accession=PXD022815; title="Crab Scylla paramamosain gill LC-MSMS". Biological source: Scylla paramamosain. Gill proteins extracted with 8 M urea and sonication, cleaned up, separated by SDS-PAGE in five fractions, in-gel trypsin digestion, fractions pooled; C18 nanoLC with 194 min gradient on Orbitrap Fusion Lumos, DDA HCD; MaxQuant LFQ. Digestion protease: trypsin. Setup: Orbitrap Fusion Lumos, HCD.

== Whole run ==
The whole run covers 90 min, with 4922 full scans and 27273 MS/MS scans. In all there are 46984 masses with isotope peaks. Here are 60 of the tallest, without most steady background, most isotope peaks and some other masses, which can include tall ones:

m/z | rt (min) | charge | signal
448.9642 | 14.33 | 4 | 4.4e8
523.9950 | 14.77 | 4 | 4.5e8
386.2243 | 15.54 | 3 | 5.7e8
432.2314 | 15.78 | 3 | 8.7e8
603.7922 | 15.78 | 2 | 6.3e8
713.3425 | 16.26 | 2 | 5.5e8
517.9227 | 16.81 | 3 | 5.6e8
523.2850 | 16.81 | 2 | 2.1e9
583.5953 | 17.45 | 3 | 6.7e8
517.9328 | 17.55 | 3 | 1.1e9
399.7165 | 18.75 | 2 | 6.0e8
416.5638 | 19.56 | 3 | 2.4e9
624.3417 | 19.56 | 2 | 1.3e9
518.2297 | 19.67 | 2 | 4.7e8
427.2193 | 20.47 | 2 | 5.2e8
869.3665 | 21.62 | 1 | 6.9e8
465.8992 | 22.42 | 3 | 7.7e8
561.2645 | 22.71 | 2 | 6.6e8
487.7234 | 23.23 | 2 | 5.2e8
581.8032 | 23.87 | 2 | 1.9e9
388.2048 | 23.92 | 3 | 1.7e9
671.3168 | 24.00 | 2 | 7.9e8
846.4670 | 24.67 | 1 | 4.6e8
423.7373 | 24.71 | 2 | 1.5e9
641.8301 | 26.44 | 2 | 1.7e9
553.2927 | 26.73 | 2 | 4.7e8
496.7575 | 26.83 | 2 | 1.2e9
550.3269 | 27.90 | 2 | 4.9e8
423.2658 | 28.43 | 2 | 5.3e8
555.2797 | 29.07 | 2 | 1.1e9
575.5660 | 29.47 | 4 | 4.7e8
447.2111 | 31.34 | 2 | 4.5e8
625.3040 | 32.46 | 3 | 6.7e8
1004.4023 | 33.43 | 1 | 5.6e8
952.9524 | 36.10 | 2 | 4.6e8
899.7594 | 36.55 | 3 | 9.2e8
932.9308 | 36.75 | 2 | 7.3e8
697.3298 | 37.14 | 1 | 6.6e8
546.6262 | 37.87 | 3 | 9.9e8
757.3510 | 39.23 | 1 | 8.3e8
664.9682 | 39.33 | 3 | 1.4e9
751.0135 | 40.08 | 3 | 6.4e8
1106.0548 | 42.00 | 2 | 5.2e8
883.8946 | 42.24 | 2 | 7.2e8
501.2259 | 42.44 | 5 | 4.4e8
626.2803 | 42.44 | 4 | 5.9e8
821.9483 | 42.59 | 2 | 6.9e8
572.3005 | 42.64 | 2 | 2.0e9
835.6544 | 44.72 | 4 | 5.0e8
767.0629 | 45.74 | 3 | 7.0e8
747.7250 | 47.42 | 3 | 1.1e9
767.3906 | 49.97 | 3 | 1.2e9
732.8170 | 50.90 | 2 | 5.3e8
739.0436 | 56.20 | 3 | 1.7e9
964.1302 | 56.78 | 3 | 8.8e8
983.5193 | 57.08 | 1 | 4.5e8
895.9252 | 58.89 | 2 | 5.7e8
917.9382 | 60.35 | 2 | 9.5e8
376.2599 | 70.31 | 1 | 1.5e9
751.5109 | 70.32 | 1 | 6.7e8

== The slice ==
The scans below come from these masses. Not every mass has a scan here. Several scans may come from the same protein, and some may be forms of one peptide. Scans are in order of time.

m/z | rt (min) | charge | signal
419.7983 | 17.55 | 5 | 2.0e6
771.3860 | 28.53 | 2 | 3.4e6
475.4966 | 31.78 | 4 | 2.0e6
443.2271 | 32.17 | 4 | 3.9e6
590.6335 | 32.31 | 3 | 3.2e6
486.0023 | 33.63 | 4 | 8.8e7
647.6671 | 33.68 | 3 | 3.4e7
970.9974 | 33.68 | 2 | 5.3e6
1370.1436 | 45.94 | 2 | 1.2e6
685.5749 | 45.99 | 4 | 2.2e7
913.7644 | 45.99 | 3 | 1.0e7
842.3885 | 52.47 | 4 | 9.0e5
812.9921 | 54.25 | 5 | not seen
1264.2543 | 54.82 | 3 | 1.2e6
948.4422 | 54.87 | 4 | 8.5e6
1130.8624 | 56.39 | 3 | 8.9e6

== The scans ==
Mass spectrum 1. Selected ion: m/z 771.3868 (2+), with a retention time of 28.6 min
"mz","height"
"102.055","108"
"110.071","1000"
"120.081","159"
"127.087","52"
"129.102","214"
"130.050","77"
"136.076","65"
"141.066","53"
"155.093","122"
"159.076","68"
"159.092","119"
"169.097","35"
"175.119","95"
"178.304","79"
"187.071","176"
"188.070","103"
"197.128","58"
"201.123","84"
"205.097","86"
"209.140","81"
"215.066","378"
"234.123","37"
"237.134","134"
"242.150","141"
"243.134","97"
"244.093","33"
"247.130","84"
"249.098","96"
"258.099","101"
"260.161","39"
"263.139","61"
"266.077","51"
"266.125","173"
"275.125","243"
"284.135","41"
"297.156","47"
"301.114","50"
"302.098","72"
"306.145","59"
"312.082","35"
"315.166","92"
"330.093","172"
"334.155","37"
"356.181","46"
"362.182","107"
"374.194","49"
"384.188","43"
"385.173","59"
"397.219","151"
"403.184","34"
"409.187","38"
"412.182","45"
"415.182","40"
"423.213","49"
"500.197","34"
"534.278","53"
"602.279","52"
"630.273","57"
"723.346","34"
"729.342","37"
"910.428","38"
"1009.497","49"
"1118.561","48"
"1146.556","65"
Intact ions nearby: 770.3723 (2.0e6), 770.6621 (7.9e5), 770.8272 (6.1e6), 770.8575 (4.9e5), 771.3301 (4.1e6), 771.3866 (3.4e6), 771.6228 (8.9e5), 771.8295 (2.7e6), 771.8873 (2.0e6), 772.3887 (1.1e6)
Suggested sequence: KGENFFWVHHQL
Estimated confidence: 80%
Other contenders: another sequence or form [20%]
Source protein: Tyrosinase copper-binding domain-containing protein (O3P69_015327, A0AAW0T520), if the peptide is right
Explained peaks:
102.055	E immonium
110.071	H immonium
120.081	F immonium
159.092	W immonium
169.097	b(2)-NH3
242.150	y(2)-H2O
243.134	y(2)-NH3
260.161	y(2)
297.156	b(3)-H2O
301.114	int GEN
315.166	b(3)
374.194	int VHH
397.219	y(3)
403.184	int HHQ
409.187	int NFF
412.182	b(4)-NH3
423.213	int WVH
534.278	y(4)
723.346	b(6)

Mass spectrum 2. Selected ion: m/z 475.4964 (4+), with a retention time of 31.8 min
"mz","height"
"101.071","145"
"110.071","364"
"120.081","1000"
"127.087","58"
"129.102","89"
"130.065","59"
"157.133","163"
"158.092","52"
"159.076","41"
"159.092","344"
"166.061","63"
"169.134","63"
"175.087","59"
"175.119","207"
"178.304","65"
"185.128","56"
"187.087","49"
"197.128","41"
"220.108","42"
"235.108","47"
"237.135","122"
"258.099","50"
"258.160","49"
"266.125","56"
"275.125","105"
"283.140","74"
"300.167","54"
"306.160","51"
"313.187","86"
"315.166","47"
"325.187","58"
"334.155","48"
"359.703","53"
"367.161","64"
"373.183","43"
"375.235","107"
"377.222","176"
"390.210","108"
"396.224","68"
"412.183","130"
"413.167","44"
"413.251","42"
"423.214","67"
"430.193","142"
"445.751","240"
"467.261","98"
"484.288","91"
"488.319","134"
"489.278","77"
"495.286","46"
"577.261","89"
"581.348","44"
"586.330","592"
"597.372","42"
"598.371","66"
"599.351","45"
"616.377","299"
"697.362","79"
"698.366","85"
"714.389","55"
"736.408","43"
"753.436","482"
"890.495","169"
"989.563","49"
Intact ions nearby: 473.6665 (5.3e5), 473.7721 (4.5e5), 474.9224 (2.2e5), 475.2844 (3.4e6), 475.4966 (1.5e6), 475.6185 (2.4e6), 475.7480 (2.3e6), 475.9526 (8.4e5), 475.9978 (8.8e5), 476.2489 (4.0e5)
Suggested sequence: KGEN[+0.9840]FFWVHHQLTVR
Estimated confidence: 98%
Source protein: Tyrosinase copper-binding domain-containing protein (O3P69_015327, A0AAW0T520)
Explained peaks:
101.071	Q immonium
110.071	H immonium
120.081	F immonium
158.092	y(1)-NH3
159.092	W immonium
175.119	y(1)
237.135	int VH
266.125	int HQ
275.125	int HH
306.160	int FW-CO
315.166	b(3)
334.155	int FW
375.235	y(3)
377.222	y(6)++
412.183	b(4)-H2O
413.167	b(4)-NH3
423.214	int WVH
430.193	b(4)
445.751	y(7)++
488.319	y(4)
495.286	y(8)++
577.261	b(5)
598.371	y(5)-H2O
599.351	y(5)-NH3
616.377	y(5)
736.408	y(6)-NH3
753.436	y(6)
890.495	y(7)
989.563	y(8)

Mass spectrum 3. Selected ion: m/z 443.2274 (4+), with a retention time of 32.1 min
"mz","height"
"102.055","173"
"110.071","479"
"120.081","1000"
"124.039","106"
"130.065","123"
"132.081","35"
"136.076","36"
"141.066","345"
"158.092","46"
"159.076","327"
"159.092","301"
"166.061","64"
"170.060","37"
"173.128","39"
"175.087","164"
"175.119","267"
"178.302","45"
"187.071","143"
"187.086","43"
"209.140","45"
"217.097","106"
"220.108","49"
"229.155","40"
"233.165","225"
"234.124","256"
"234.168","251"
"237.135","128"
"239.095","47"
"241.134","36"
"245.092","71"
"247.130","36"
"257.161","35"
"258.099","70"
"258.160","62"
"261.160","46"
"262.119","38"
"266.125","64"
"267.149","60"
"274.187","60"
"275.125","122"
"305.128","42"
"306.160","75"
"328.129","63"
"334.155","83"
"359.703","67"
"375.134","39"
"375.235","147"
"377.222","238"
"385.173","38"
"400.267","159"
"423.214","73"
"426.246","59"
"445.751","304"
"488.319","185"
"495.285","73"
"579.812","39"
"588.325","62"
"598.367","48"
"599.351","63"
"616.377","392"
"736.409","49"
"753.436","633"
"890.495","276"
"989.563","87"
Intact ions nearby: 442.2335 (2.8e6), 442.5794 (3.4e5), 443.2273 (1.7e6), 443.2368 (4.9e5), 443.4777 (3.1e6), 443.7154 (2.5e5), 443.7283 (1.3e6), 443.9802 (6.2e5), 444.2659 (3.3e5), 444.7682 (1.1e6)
Compared with scan 2, the neutral mass is about 129.08 Da lighter. The peaks in common include scan 2's y(4), y(5), y(6), y(6)++, y(7), y(7)++, y(8) and y(8)++.
Suggested sequence: GENFFWVHHQLTVR
Estimated confidence: 99%
Source protein: Tyrosinase copper-binding domain-containing protein (O3P69_015327, A0AAW0T520)
Explained peaks:
102.055	E immonium
110.071	H immonium
120.081	F immonium
158.092	y(1)-NH3
159.076	a(2)
159.092	W immonium
175.119	y(1)
187.071	b(2)
209.140	int VH-CO
234.124	int NF-CO
237.135	int VH
247.130	int HH-CO
257.161	y(2)-NH3
262.119	int NF
266.125	int HQ
274.187	y(2)
275.125	int HH
306.160	int FW-CO
334.155	int FW
375.235	y(3)
377.222	y(6)++
423.214	int WVH
445.751	y(7)++
488.319	y(4)
495.285	y(8)++
579.812	y(9)-NH3++
588.325	y(9)++
598.367	y(5)-H2O
599.351	y(5)-NH3
616.377	y(5)
736.409	y(6)-NH3
753.436	y(6)
890.495	y(7)
989.563	y(8)

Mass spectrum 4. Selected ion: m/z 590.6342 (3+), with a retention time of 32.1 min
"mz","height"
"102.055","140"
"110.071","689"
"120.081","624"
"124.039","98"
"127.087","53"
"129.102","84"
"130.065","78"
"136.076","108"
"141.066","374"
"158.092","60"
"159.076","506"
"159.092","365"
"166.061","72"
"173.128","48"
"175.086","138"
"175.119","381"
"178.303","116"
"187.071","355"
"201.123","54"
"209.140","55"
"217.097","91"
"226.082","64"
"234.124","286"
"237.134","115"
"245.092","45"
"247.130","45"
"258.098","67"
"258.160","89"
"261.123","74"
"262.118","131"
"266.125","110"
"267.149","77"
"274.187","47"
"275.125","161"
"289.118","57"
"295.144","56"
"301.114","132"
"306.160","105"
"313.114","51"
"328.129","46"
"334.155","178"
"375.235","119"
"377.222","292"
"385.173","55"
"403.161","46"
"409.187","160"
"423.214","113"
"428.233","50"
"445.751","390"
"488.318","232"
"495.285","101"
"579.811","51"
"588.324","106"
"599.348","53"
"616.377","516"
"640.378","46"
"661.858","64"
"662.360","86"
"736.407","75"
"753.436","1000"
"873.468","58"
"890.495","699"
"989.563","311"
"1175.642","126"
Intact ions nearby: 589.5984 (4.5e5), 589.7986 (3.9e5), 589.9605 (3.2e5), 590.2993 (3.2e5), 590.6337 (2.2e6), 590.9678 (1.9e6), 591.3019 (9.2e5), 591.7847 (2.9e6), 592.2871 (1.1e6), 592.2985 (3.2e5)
The same neutral mass as scan 3, at another charge and at about the same time. The peaks in common include scan 3's y(5), y(6), y(6)++, y(7), y(7)++, y(8), y(8)++ and y(9)++.
Suggested sequence: GENFFWVHHQLTVR
Estimated confidence: 99%
Source protein: Tyrosinase copper-binding domain-containing protein (O3P69_015327, A0AAW0T520)
Explained peaks:
102.055	E immonium
110.071	H immonium
120.081	F immonium
158.092	y(1)-NH3
159.076	a(2)
159.092	W immonium
173.128	int TV-CO
175.119	y(1)
187.071	b(2)
201.123	int TV
209.140	int VH-CO
234.124	int NF-CO
237.134	int VH
247.130	int HH-CO
262.118	int NF
266.125	int HQ
267.149	int FF-CO
274.187	y(2)
275.125	int HH
295.144	int FF
301.114	b(3)
306.160	int FW-CO
334.155	int FW
375.235	y(3)
377.222	y(6)++
409.187	int NFF
423.214	int WVH
445.751	y(7)++
488.318	y(4)
495.285	y(8)++
579.811	y(9)-NH3++
588.324	y(9)++
599.348	y(5)-NH3
616.377	y(5)
661.858	y(10)++
662.360	y(10)++ 13C
736.407	y(6)-NH3
753.436	y(6)
873.468	y(7)-NH3
890.495	y(7)
989.563	y(8)
1175.642	y(9)

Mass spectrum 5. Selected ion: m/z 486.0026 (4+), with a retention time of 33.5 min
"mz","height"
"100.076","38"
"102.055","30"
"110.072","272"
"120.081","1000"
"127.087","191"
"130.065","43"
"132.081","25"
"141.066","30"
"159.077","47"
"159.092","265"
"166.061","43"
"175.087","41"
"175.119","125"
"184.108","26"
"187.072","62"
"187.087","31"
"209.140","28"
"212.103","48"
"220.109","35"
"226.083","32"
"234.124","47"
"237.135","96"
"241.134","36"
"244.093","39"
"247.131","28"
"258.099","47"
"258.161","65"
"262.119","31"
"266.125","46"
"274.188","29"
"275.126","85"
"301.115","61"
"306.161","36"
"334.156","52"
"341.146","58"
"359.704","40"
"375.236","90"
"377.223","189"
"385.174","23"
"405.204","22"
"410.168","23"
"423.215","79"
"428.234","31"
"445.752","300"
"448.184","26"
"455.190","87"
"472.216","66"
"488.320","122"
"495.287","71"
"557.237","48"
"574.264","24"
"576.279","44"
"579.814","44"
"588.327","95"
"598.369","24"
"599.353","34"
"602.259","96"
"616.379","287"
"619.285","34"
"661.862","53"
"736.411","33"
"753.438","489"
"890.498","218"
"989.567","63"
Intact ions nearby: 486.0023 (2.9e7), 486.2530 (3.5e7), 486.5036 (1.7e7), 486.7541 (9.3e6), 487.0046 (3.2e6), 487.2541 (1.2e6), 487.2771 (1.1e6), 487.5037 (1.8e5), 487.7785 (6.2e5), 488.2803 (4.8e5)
Against scan 2, the neutral mass is about 42.02 Da heavier. The peaks in common include that scan's y(4), y(5), y(6), y(6)++, y(7), y(7)++, y(8) and y(8)++. Moved by the same mass: that scan's b(4) to 472.216, b(5) to 619.285.
Suggested sequence: [+43.0058]-KGENFFWVHHQLTVR
Estimated confidence: 85%
Other contenders: K[+43.0058]GENFFWVHHQLTVR [5%]
The fragments leave the site open.
Source protein: Tyrosinase copper-binding domain-containing protein (O3P69_015327, A0AAW0T520)
Explained peaks, assuming the first:
102.055	E immonium
110.072	H immonium
120.081	F immonium
159.077	int GE-CO
159.092	W immonium
175.119	y(1)
187.072	int GE
209.140	int VH-CO
212.103	b(2)-NH3
226.083	int EN-H2O
234.124	int NF-CO
237.135	int VH
244.093	int EN
247.131	int HH-CO
262.119	int NF
266.125	int HQ
274.188	y(2)
275.126	int HH
301.115	int GEN
306.161	int FW-CO
334.156	int FW
341.146	b(3)-NH3
375.236	y(3)
377.223	y(6)++
423.215	int WVH
445.752	y(7)++
448.184	int GENF
455.190	b(4)-NH3
472.216	b(4)
488.320	y(4)
495.287	y(8)++
579.814	y(9)-NH3++
588.327	y(9)++
598.369	y(5)-H2O
599.353	y(5)-NH3
602.259	b(5)-NH3
616.379	y(5)
619.285	b(5)
661.862	y(10)++
736.411	y(6)-NH3
753.438	y(6)
890.498	y(7)
989.567	y(8)

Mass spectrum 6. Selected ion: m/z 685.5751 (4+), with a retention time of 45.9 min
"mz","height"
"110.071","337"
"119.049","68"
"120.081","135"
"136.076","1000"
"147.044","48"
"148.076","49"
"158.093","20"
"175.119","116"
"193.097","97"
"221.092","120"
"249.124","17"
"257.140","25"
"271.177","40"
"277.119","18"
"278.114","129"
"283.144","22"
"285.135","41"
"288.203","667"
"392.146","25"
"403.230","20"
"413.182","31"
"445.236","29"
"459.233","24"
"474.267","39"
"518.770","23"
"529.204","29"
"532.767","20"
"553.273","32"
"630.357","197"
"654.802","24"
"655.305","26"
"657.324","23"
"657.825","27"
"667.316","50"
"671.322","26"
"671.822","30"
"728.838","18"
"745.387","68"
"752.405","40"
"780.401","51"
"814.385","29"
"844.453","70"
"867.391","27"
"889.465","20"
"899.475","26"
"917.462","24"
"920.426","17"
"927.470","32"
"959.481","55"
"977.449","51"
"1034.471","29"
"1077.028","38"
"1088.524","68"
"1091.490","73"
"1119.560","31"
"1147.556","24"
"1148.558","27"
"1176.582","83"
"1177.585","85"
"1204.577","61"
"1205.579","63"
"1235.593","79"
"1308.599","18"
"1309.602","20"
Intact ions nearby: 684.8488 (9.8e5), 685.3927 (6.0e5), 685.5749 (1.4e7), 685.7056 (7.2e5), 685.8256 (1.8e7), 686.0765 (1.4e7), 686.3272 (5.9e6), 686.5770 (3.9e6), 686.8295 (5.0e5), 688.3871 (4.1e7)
Suggested sequence: YGGYFPSRPDNIHFEDVDGVADIR
Estimated confidence: 99%
Source protein: Tyrosinase copper-binding domain-containing protein (O3P69_015327, A0AAW0T520)
Explained peaks:
110.071	H immonium
120.081	F immonium
136.076	Y immonium
158.093	y(1)-NH3
175.119	y(1)
193.097	a(2)
221.092	b(2)
249.124	int FE-CO
257.140	int HF-CO
271.177	y(2)-NH3
277.119	int FE
278.114	b(3)
285.135	int HF
288.203	y(2)
392.146	int FED
403.230	y(3)
474.267	y(4)
529.204	int HFED
553.273	int PSRPD
630.357	y(6)
667.316	int PSRPDN
745.387	y(7)
844.453	y(8)
959.481	y(9)
1088.524	y(10)
1235.593	y(11)

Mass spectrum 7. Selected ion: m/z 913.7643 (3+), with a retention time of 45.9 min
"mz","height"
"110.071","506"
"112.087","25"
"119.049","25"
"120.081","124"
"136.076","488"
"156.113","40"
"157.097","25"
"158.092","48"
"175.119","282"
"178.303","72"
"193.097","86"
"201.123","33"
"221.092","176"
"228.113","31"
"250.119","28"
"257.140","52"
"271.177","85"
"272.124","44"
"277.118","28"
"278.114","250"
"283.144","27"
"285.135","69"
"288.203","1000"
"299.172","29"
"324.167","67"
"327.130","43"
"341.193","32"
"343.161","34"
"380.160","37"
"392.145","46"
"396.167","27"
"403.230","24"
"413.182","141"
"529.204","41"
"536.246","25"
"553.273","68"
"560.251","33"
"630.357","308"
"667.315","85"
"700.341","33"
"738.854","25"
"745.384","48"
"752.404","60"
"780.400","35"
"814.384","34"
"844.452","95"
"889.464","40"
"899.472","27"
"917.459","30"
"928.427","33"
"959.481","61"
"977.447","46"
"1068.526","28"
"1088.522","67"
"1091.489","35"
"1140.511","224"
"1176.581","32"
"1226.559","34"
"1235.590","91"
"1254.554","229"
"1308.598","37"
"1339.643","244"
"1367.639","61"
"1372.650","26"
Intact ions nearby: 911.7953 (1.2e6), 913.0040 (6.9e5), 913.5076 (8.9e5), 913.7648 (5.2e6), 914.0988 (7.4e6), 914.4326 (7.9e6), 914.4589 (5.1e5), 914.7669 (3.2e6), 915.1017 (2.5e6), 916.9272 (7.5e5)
The same neutral mass as scan 6, at another charge and at about the same time. The peaks in common include that scan's y(2), y(3), y(6), y(7), y(8), y(9), y(10) and y(11).
Suggested sequence: YGGYFPSRPDNIHFEDVDGVADIR
Estimated confidence: 99%
Source protein: Tyrosinase copper-binding domain-containing protein (O3P69_015327, A0AAW0T520)
Explained peaks:
110.071	H immonium
112.087	R-NH3 immonium
120.081	F immonium
136.076	Y immonium
157.097	int GV
158.092	y(1)-NH3
175.119	y(1)
193.097	a(2)
221.092	b(2)
250.119	a(3)
257.140	int HF-CO
271.177	y(2)-NH3
272.124	int VDG
277.118	int FE
278.114	b(3)
285.135	int HF
288.203	y(2)
327.130	int PDN
341.193	int PSR
343.161	int DNI
392.145	int FED
403.230	y(3)
529.204	int HFED
536.246	y(10)-NH3++
553.273	int PSRPD
630.357	y(6)
667.315	int PSRPDN
745.384	y(7)
844.452	y(8)
928.427	b(8)
959.481	y(9)
1088.522	y(10)
1140.511	b(10)
1226.559	a(11)
1235.590	y(11)
1254.554	b(11)
1339.643	a(12)
1367.639	b(12)
1372.650	y(12)

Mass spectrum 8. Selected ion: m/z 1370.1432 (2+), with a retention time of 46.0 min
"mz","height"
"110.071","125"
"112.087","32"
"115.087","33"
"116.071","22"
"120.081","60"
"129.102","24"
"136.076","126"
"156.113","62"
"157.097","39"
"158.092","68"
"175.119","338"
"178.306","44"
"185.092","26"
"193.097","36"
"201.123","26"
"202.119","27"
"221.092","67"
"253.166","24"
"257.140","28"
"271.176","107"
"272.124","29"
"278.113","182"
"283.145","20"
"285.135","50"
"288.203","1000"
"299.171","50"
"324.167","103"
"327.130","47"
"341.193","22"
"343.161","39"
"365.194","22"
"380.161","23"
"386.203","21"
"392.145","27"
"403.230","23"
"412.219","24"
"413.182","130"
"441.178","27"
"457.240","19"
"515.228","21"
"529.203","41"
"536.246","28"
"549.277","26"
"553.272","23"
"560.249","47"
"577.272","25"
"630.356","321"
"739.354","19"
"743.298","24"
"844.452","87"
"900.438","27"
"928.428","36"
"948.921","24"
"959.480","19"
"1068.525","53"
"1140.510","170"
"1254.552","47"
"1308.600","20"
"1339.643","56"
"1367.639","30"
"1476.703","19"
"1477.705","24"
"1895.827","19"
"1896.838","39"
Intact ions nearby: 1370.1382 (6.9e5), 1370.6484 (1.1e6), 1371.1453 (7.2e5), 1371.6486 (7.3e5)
Same neutral mass as scan 6, in a different charge state and at about the same time. Recurring here: scan 6's b(2), b(3), y(1), y(2), y(3), y(6), y(8) and y(9).
Suggested sequence: YGGYFPSRPDNIHFEDVDGVADIR
Estimated confidence: 99%
Source protein: Tyrosinase copper-binding domain-containing protein (O3P69_015327, A0AAW0T520)
Explained peaks:
110.071	H immonium
112.087	R-NH3 immonium
120.081	F immonium
129.102	int GV-CO
136.076	Y immonium
157.097	int GV
158.092	y(1)-NH3
175.119	y(1)
185.092	int PS
193.097	a(2)
221.092	b(2)
257.140	int HF-CO
271.176	y(2)-NH3
272.124	int VDG
278.113	b(3)
285.135	int HF
288.203	y(2)
327.130	int PDN
341.193	int PSR
343.161	int DNI
365.194	int NIH
386.203	y(3)-NH3
392.145	int FED
403.230	y(3)
413.182	a(4)
441.178	b(4)
457.240	y(4)-NH3
529.203	int HFED
553.272	int PSRPD
577.272	int PDNIH
630.356	y(6)
844.452	y(8)
900.438	a(8)
928.428	b(8)
959.480	y(9)
1140.510	b(10)
1254.552	b(11)
1339.643	a(12)
1367.639	b(12)
1895.827	b(16)
1896.838	b(16) 13C

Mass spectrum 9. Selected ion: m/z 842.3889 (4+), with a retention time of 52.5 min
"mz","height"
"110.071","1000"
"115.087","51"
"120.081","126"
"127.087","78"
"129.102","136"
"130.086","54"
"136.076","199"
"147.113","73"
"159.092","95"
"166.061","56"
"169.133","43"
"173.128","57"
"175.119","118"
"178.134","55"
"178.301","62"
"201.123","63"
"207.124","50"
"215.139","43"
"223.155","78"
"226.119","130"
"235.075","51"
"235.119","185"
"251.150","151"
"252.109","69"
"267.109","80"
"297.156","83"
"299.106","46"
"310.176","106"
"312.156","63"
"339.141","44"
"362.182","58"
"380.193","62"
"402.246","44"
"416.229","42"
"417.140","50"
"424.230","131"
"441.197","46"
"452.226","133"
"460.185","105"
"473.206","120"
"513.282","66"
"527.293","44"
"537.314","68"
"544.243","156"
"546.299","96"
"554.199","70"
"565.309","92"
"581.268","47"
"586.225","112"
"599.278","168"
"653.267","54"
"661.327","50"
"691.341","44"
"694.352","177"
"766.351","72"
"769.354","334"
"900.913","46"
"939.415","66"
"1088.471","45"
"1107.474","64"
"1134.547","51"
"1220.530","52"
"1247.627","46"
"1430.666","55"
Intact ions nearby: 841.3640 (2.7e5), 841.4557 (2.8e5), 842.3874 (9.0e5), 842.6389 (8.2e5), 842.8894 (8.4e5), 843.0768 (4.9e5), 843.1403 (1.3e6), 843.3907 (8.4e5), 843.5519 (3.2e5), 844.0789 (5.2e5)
Suggested sequence: LSNHLEPVDELHWDDVIHEGFDPQAM[+31.9898]YK
Estimated confidence: 40%
Other contenders: another sequence or form [60%]
Source protein: Tyrosinase copper-binding domain-containing protein (O3P69_015327, A0AAW0T520), if the peptide is right
Explained peaks:
110.071	H immonium
120.081	F immonium
129.102	y(1)-H2O
130.086	y(1)-NH3
136.076	Y immonium
147.113	y(1)
159.092	W immonium
173.128	a(2)
201.123	b(2)
223.155	int HL-CO
226.119	int PQ
235.075	int AM[+31.9898]
251.150	int HL
252.109	int NH
267.109	int HE
297.156	b(3)-H2O
310.176	y(2)
312.156	int PVD
339.141	int SNH
362.182	int HLE-H2O
380.193	int HLE
417.140	int WDD
424.230	a(4)
441.197	int EPVD
452.226	b(4)
460.185	int PQAM[+31.9898]
473.206	y(3)
537.314	a(5)
544.243	y(4)
554.199	int HWDD
565.309	b(5)
691.341	int PVDELH
694.352	b(6)
769.354	y(6)
900.913	b(15)++
1088.471	y(9)
1134.547	b(10)
1247.627	b(11)

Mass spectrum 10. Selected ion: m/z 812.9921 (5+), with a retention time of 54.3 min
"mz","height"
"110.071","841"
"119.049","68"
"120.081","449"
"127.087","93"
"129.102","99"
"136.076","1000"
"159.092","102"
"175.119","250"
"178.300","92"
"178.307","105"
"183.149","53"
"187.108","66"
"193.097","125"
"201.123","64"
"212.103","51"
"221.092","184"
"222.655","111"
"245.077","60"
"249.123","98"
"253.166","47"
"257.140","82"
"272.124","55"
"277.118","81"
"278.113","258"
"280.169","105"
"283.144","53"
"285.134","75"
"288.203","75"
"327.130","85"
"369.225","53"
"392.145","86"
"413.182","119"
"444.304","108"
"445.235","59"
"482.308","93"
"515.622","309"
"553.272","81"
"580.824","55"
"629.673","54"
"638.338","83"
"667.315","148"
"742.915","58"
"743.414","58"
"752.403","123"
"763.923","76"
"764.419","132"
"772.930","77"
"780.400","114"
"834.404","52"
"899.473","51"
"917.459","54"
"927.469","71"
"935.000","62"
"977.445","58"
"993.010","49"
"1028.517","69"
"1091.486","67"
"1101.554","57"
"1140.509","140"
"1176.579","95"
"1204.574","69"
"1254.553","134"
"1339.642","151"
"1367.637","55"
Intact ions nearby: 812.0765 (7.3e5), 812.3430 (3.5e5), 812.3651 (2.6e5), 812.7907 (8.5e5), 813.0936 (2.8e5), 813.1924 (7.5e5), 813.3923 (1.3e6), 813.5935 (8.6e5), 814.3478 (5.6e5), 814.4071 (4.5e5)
Suggested sequence: YGGYFPSRPDNIHFEDVDGVADIRDM[+15.9949]LLYEDRIR isolated at M+1
Estimated confidence: 90%
Source protein: Tyrosinase copper-binding domain-containing protein (O3P69_015327, A0AAW0T520)
Explained peaks:
110.071	H immonium
120.081	F immonium
136.076	Y immonium
175.119	y(1)
193.097	a(2)
221.092	b(2)
222.655	y(3)++
245.077	int ED
249.123	int FE-CO
257.140	int HF-CO
272.124	int VDG
277.118	int FE
278.113	b(3)
280.169	y(4)++
285.134	int HF
288.203	y(2)
327.130	int PDN
392.145	int FED
444.304	y(3)
553.272	int PSRPD
667.315	int PSRPDN
834.404	y(6)-NH3
1140.509	b(10)
1254.553	b(11)
1339.642	a(12)
1367.637	b(12)

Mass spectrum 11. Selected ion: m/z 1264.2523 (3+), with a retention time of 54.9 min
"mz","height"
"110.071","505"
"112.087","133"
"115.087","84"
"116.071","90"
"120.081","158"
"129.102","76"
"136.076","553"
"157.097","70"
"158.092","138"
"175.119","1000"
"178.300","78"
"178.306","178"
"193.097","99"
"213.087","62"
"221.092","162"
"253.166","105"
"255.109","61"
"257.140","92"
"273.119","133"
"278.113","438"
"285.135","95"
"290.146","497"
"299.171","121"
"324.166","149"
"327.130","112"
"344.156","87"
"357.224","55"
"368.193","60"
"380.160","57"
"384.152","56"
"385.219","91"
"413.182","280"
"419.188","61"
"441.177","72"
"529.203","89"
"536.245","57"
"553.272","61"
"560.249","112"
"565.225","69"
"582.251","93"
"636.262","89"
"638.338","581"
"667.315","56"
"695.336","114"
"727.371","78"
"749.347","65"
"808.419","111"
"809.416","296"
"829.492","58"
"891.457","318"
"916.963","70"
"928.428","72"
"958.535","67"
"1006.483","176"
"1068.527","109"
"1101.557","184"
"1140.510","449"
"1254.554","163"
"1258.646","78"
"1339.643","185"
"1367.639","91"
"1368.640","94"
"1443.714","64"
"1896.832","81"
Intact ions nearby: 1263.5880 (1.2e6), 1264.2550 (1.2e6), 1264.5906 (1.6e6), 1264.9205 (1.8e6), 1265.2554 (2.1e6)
Compared with scan 8, this peptide measures about 1051.46 Da heavier. The peaks in common include scan 8's b(2), b(3), b(4), b(8), b(10), b(11), b(12) and y(1).
Suggested sequence: YGGYFPSRPDNIHFEDVDGVADIRDM[+15.9949]LLYEDR
Estimated confidence: 90%
Source protein: Tyrosinase copper-binding domain-containing protein (O3P69_015327, A0AAW0T520)
Explained peaks:
110.071	H immonium
112.087	R-NH3 immonium
120.081	F immonium
129.102	int GV-CO
136.076	Y immonium
157.097	int GV
158.092	y(1)-NH3
175.119	y(1)
193.097	a(2)
213.087	int PD
221.092	b(2)
257.140	int HF-CO
273.119	y(2)-NH3
278.113	b(3)
285.135	int HF
290.146	y(2)
327.130	int PDN
385.219	int DIR
413.182	a(4)
419.188	y(3)
441.177	b(4)
529.203	int HFED
553.272	int PSRPD
565.225	y(4)-NH3
582.251	y(4)
667.315	int PSRPDN
695.336	y(5)
808.419	y(6)
891.457	y(7)-CH4SO
928.428	b(8)
1006.483	y(8)-CH4SO
1140.510	b(10)
1254.554	b(11)
1339.643	a(12)
1367.639	b(12)
1368.640	b(12) 13C

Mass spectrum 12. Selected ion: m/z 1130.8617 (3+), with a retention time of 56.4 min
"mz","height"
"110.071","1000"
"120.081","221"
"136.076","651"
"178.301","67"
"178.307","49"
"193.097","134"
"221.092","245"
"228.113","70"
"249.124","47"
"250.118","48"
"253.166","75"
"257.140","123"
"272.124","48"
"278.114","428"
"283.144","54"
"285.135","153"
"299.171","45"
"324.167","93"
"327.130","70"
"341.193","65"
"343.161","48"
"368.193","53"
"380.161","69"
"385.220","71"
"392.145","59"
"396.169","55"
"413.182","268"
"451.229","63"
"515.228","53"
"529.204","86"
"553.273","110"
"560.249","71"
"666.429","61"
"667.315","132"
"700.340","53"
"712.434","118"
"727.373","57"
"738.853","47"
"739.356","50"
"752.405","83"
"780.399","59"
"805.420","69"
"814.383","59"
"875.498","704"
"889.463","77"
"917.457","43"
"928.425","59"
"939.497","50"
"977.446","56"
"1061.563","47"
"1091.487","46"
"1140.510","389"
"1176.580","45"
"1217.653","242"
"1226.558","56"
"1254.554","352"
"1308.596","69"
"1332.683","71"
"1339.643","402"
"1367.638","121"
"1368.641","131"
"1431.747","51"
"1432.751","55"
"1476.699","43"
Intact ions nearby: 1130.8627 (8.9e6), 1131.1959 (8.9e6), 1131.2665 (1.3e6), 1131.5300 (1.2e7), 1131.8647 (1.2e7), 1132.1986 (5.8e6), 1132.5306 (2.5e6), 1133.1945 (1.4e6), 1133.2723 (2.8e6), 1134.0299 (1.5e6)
Relative to scan 11, the neutral mass is about 400.17 Da lighter. The peaks in common include that scan's b(2), b(3), b(8), b(10), b(11) and b(12).
Suggested sequence: YGGYFPSRPDNIHFEDVDGVADIRDM[+15.9949]LLY
Estimated confidence: 80%
Other contenders: another sequence or form [20%]
Source protein: Tyrosinase copper-binding domain-containing protein (O3P69_015327, A0AAW0T520), if the peptide is right
Explained peaks:
110.071	H immonium
120.081	F immonium
136.076	Y immonium
193.097	a(2)
221.092	b(2)
250.118	a(3)
257.140	int HF-CO
272.124	int VDG
278.114	b(3)
285.135	int HF
327.130	int PDN
341.193	int PSR
343.161	int DNI
385.220	int DIR
392.145	int FED
529.204	int HFED
553.273	int PSRPD
667.315	int PSRPDN
875.498	y(7)-CH4SO
928.425	b(8)
939.497	y(7)
1061.563	y(9)-CH4SO
1140.510	b(10)
1217.653	y(11)-CH4SO
1226.558	a(11)
1254.554	b(11)
1332.683	y(12)-CH4SO
1339.643	a(12)
1367.638	b(12)
1368.641	b(12) 13C
1431.747	y(13)-CH4SO
1432.751	y(13)-CH4SO 13C

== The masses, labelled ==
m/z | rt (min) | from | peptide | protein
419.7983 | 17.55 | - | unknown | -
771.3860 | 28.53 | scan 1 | KGENFFWVHHQL (uncertain) | Tyrosinase copper-binding domain-containing protein (A0AAW0T520), if the peptide is right
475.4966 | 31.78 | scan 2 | KGEN[+0.9840]FFWVHHQLTVR | Tyrosinase copper-binding domain-containing protein (A0AAW0T520)
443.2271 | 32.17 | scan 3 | GENFFWVHHQLTVR | Tyrosinase copper-binding domain-containing protein (A0AAW0T520)
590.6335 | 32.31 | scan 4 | GENFFWVHHQLTVR | Tyrosinase copper-binding domain-containing protein (A0AAW0T520)
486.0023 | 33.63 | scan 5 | [+43.0058]-KGENFFWVHHQLTVR (site uncertain) | Tyrosinase copper-binding domain-containing protein (A0AAW0T520)
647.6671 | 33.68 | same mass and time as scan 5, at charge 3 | [+43.0058]-KGENFFWVHHQLTVR (site uncertain) | Tyrosinase copper-binding domain-containing protein (A0AAW0T520)
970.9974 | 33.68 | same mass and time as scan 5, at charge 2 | [+43.0058]-KGENFFWVHHQLTVR (site uncertain) | Tyrosinase copper-binding domain-containing protein (A0AAW0T520)
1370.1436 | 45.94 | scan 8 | YGGYFPSRPDNIHFEDVDGVADIR | Tyrosinase copper-binding domain-containing protein (A0AAW0T520)
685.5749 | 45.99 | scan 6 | YGGYFPSRPDNIHFEDVDGVADIR | Tyrosinase copper-binding domain-containing protein (A0AAW0T520)
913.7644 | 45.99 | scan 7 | YGGYFPSRPDNIHFEDVDGVADIR | Tyrosinase copper-binding domain-containing protein (A0AAW0T520)
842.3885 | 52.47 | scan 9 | LSNHLEPVDELHWDDVIHEGFDPQAM[+31.9898]YK (only a guess) | Tyrosinase copper-binding domain-containing protein (A0AAW0T520), if the peptide is right
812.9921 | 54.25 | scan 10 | YGGYFPSRPDNIHFEDVDGVADIRDM[+15.9949]LLYEDRIR isolated at M+1 | Tyrosinase copper-binding domain-containing protein (A0AAW0T520)
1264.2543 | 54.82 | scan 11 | YGGYFPSRPDNIHFEDVDGVADIRDM[+15.9949]LLYEDR | Tyrosinase copper-binding domain-containing protein (A0AAW0T520)
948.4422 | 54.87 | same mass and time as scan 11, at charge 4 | YGGYFPSRPDNIHFEDVDGVADIRDM[+15.9949]LLYEDR | Tyrosinase copper-binding domain-containing protein (A0AAW0T520)
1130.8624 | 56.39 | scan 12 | YGGYFPSRPDNIHFEDVDGVADIRDM[+15.9949]LLY (uncertain) | Tyrosinase copper-binding domain-containing protein (A0AAW0T520), if the peptide is right

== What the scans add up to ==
- Scans 2, 3, 4, 5, 6, 7, 8, 10 and 11: 5 peptides of Tyrosinase copper-binding domain-containing protein (O3P69_015327, A0AAW0T520). These scans cover residues 233-247 and 281-314 of its 668 residues. Scans 1, 9 and 12 may belong here too.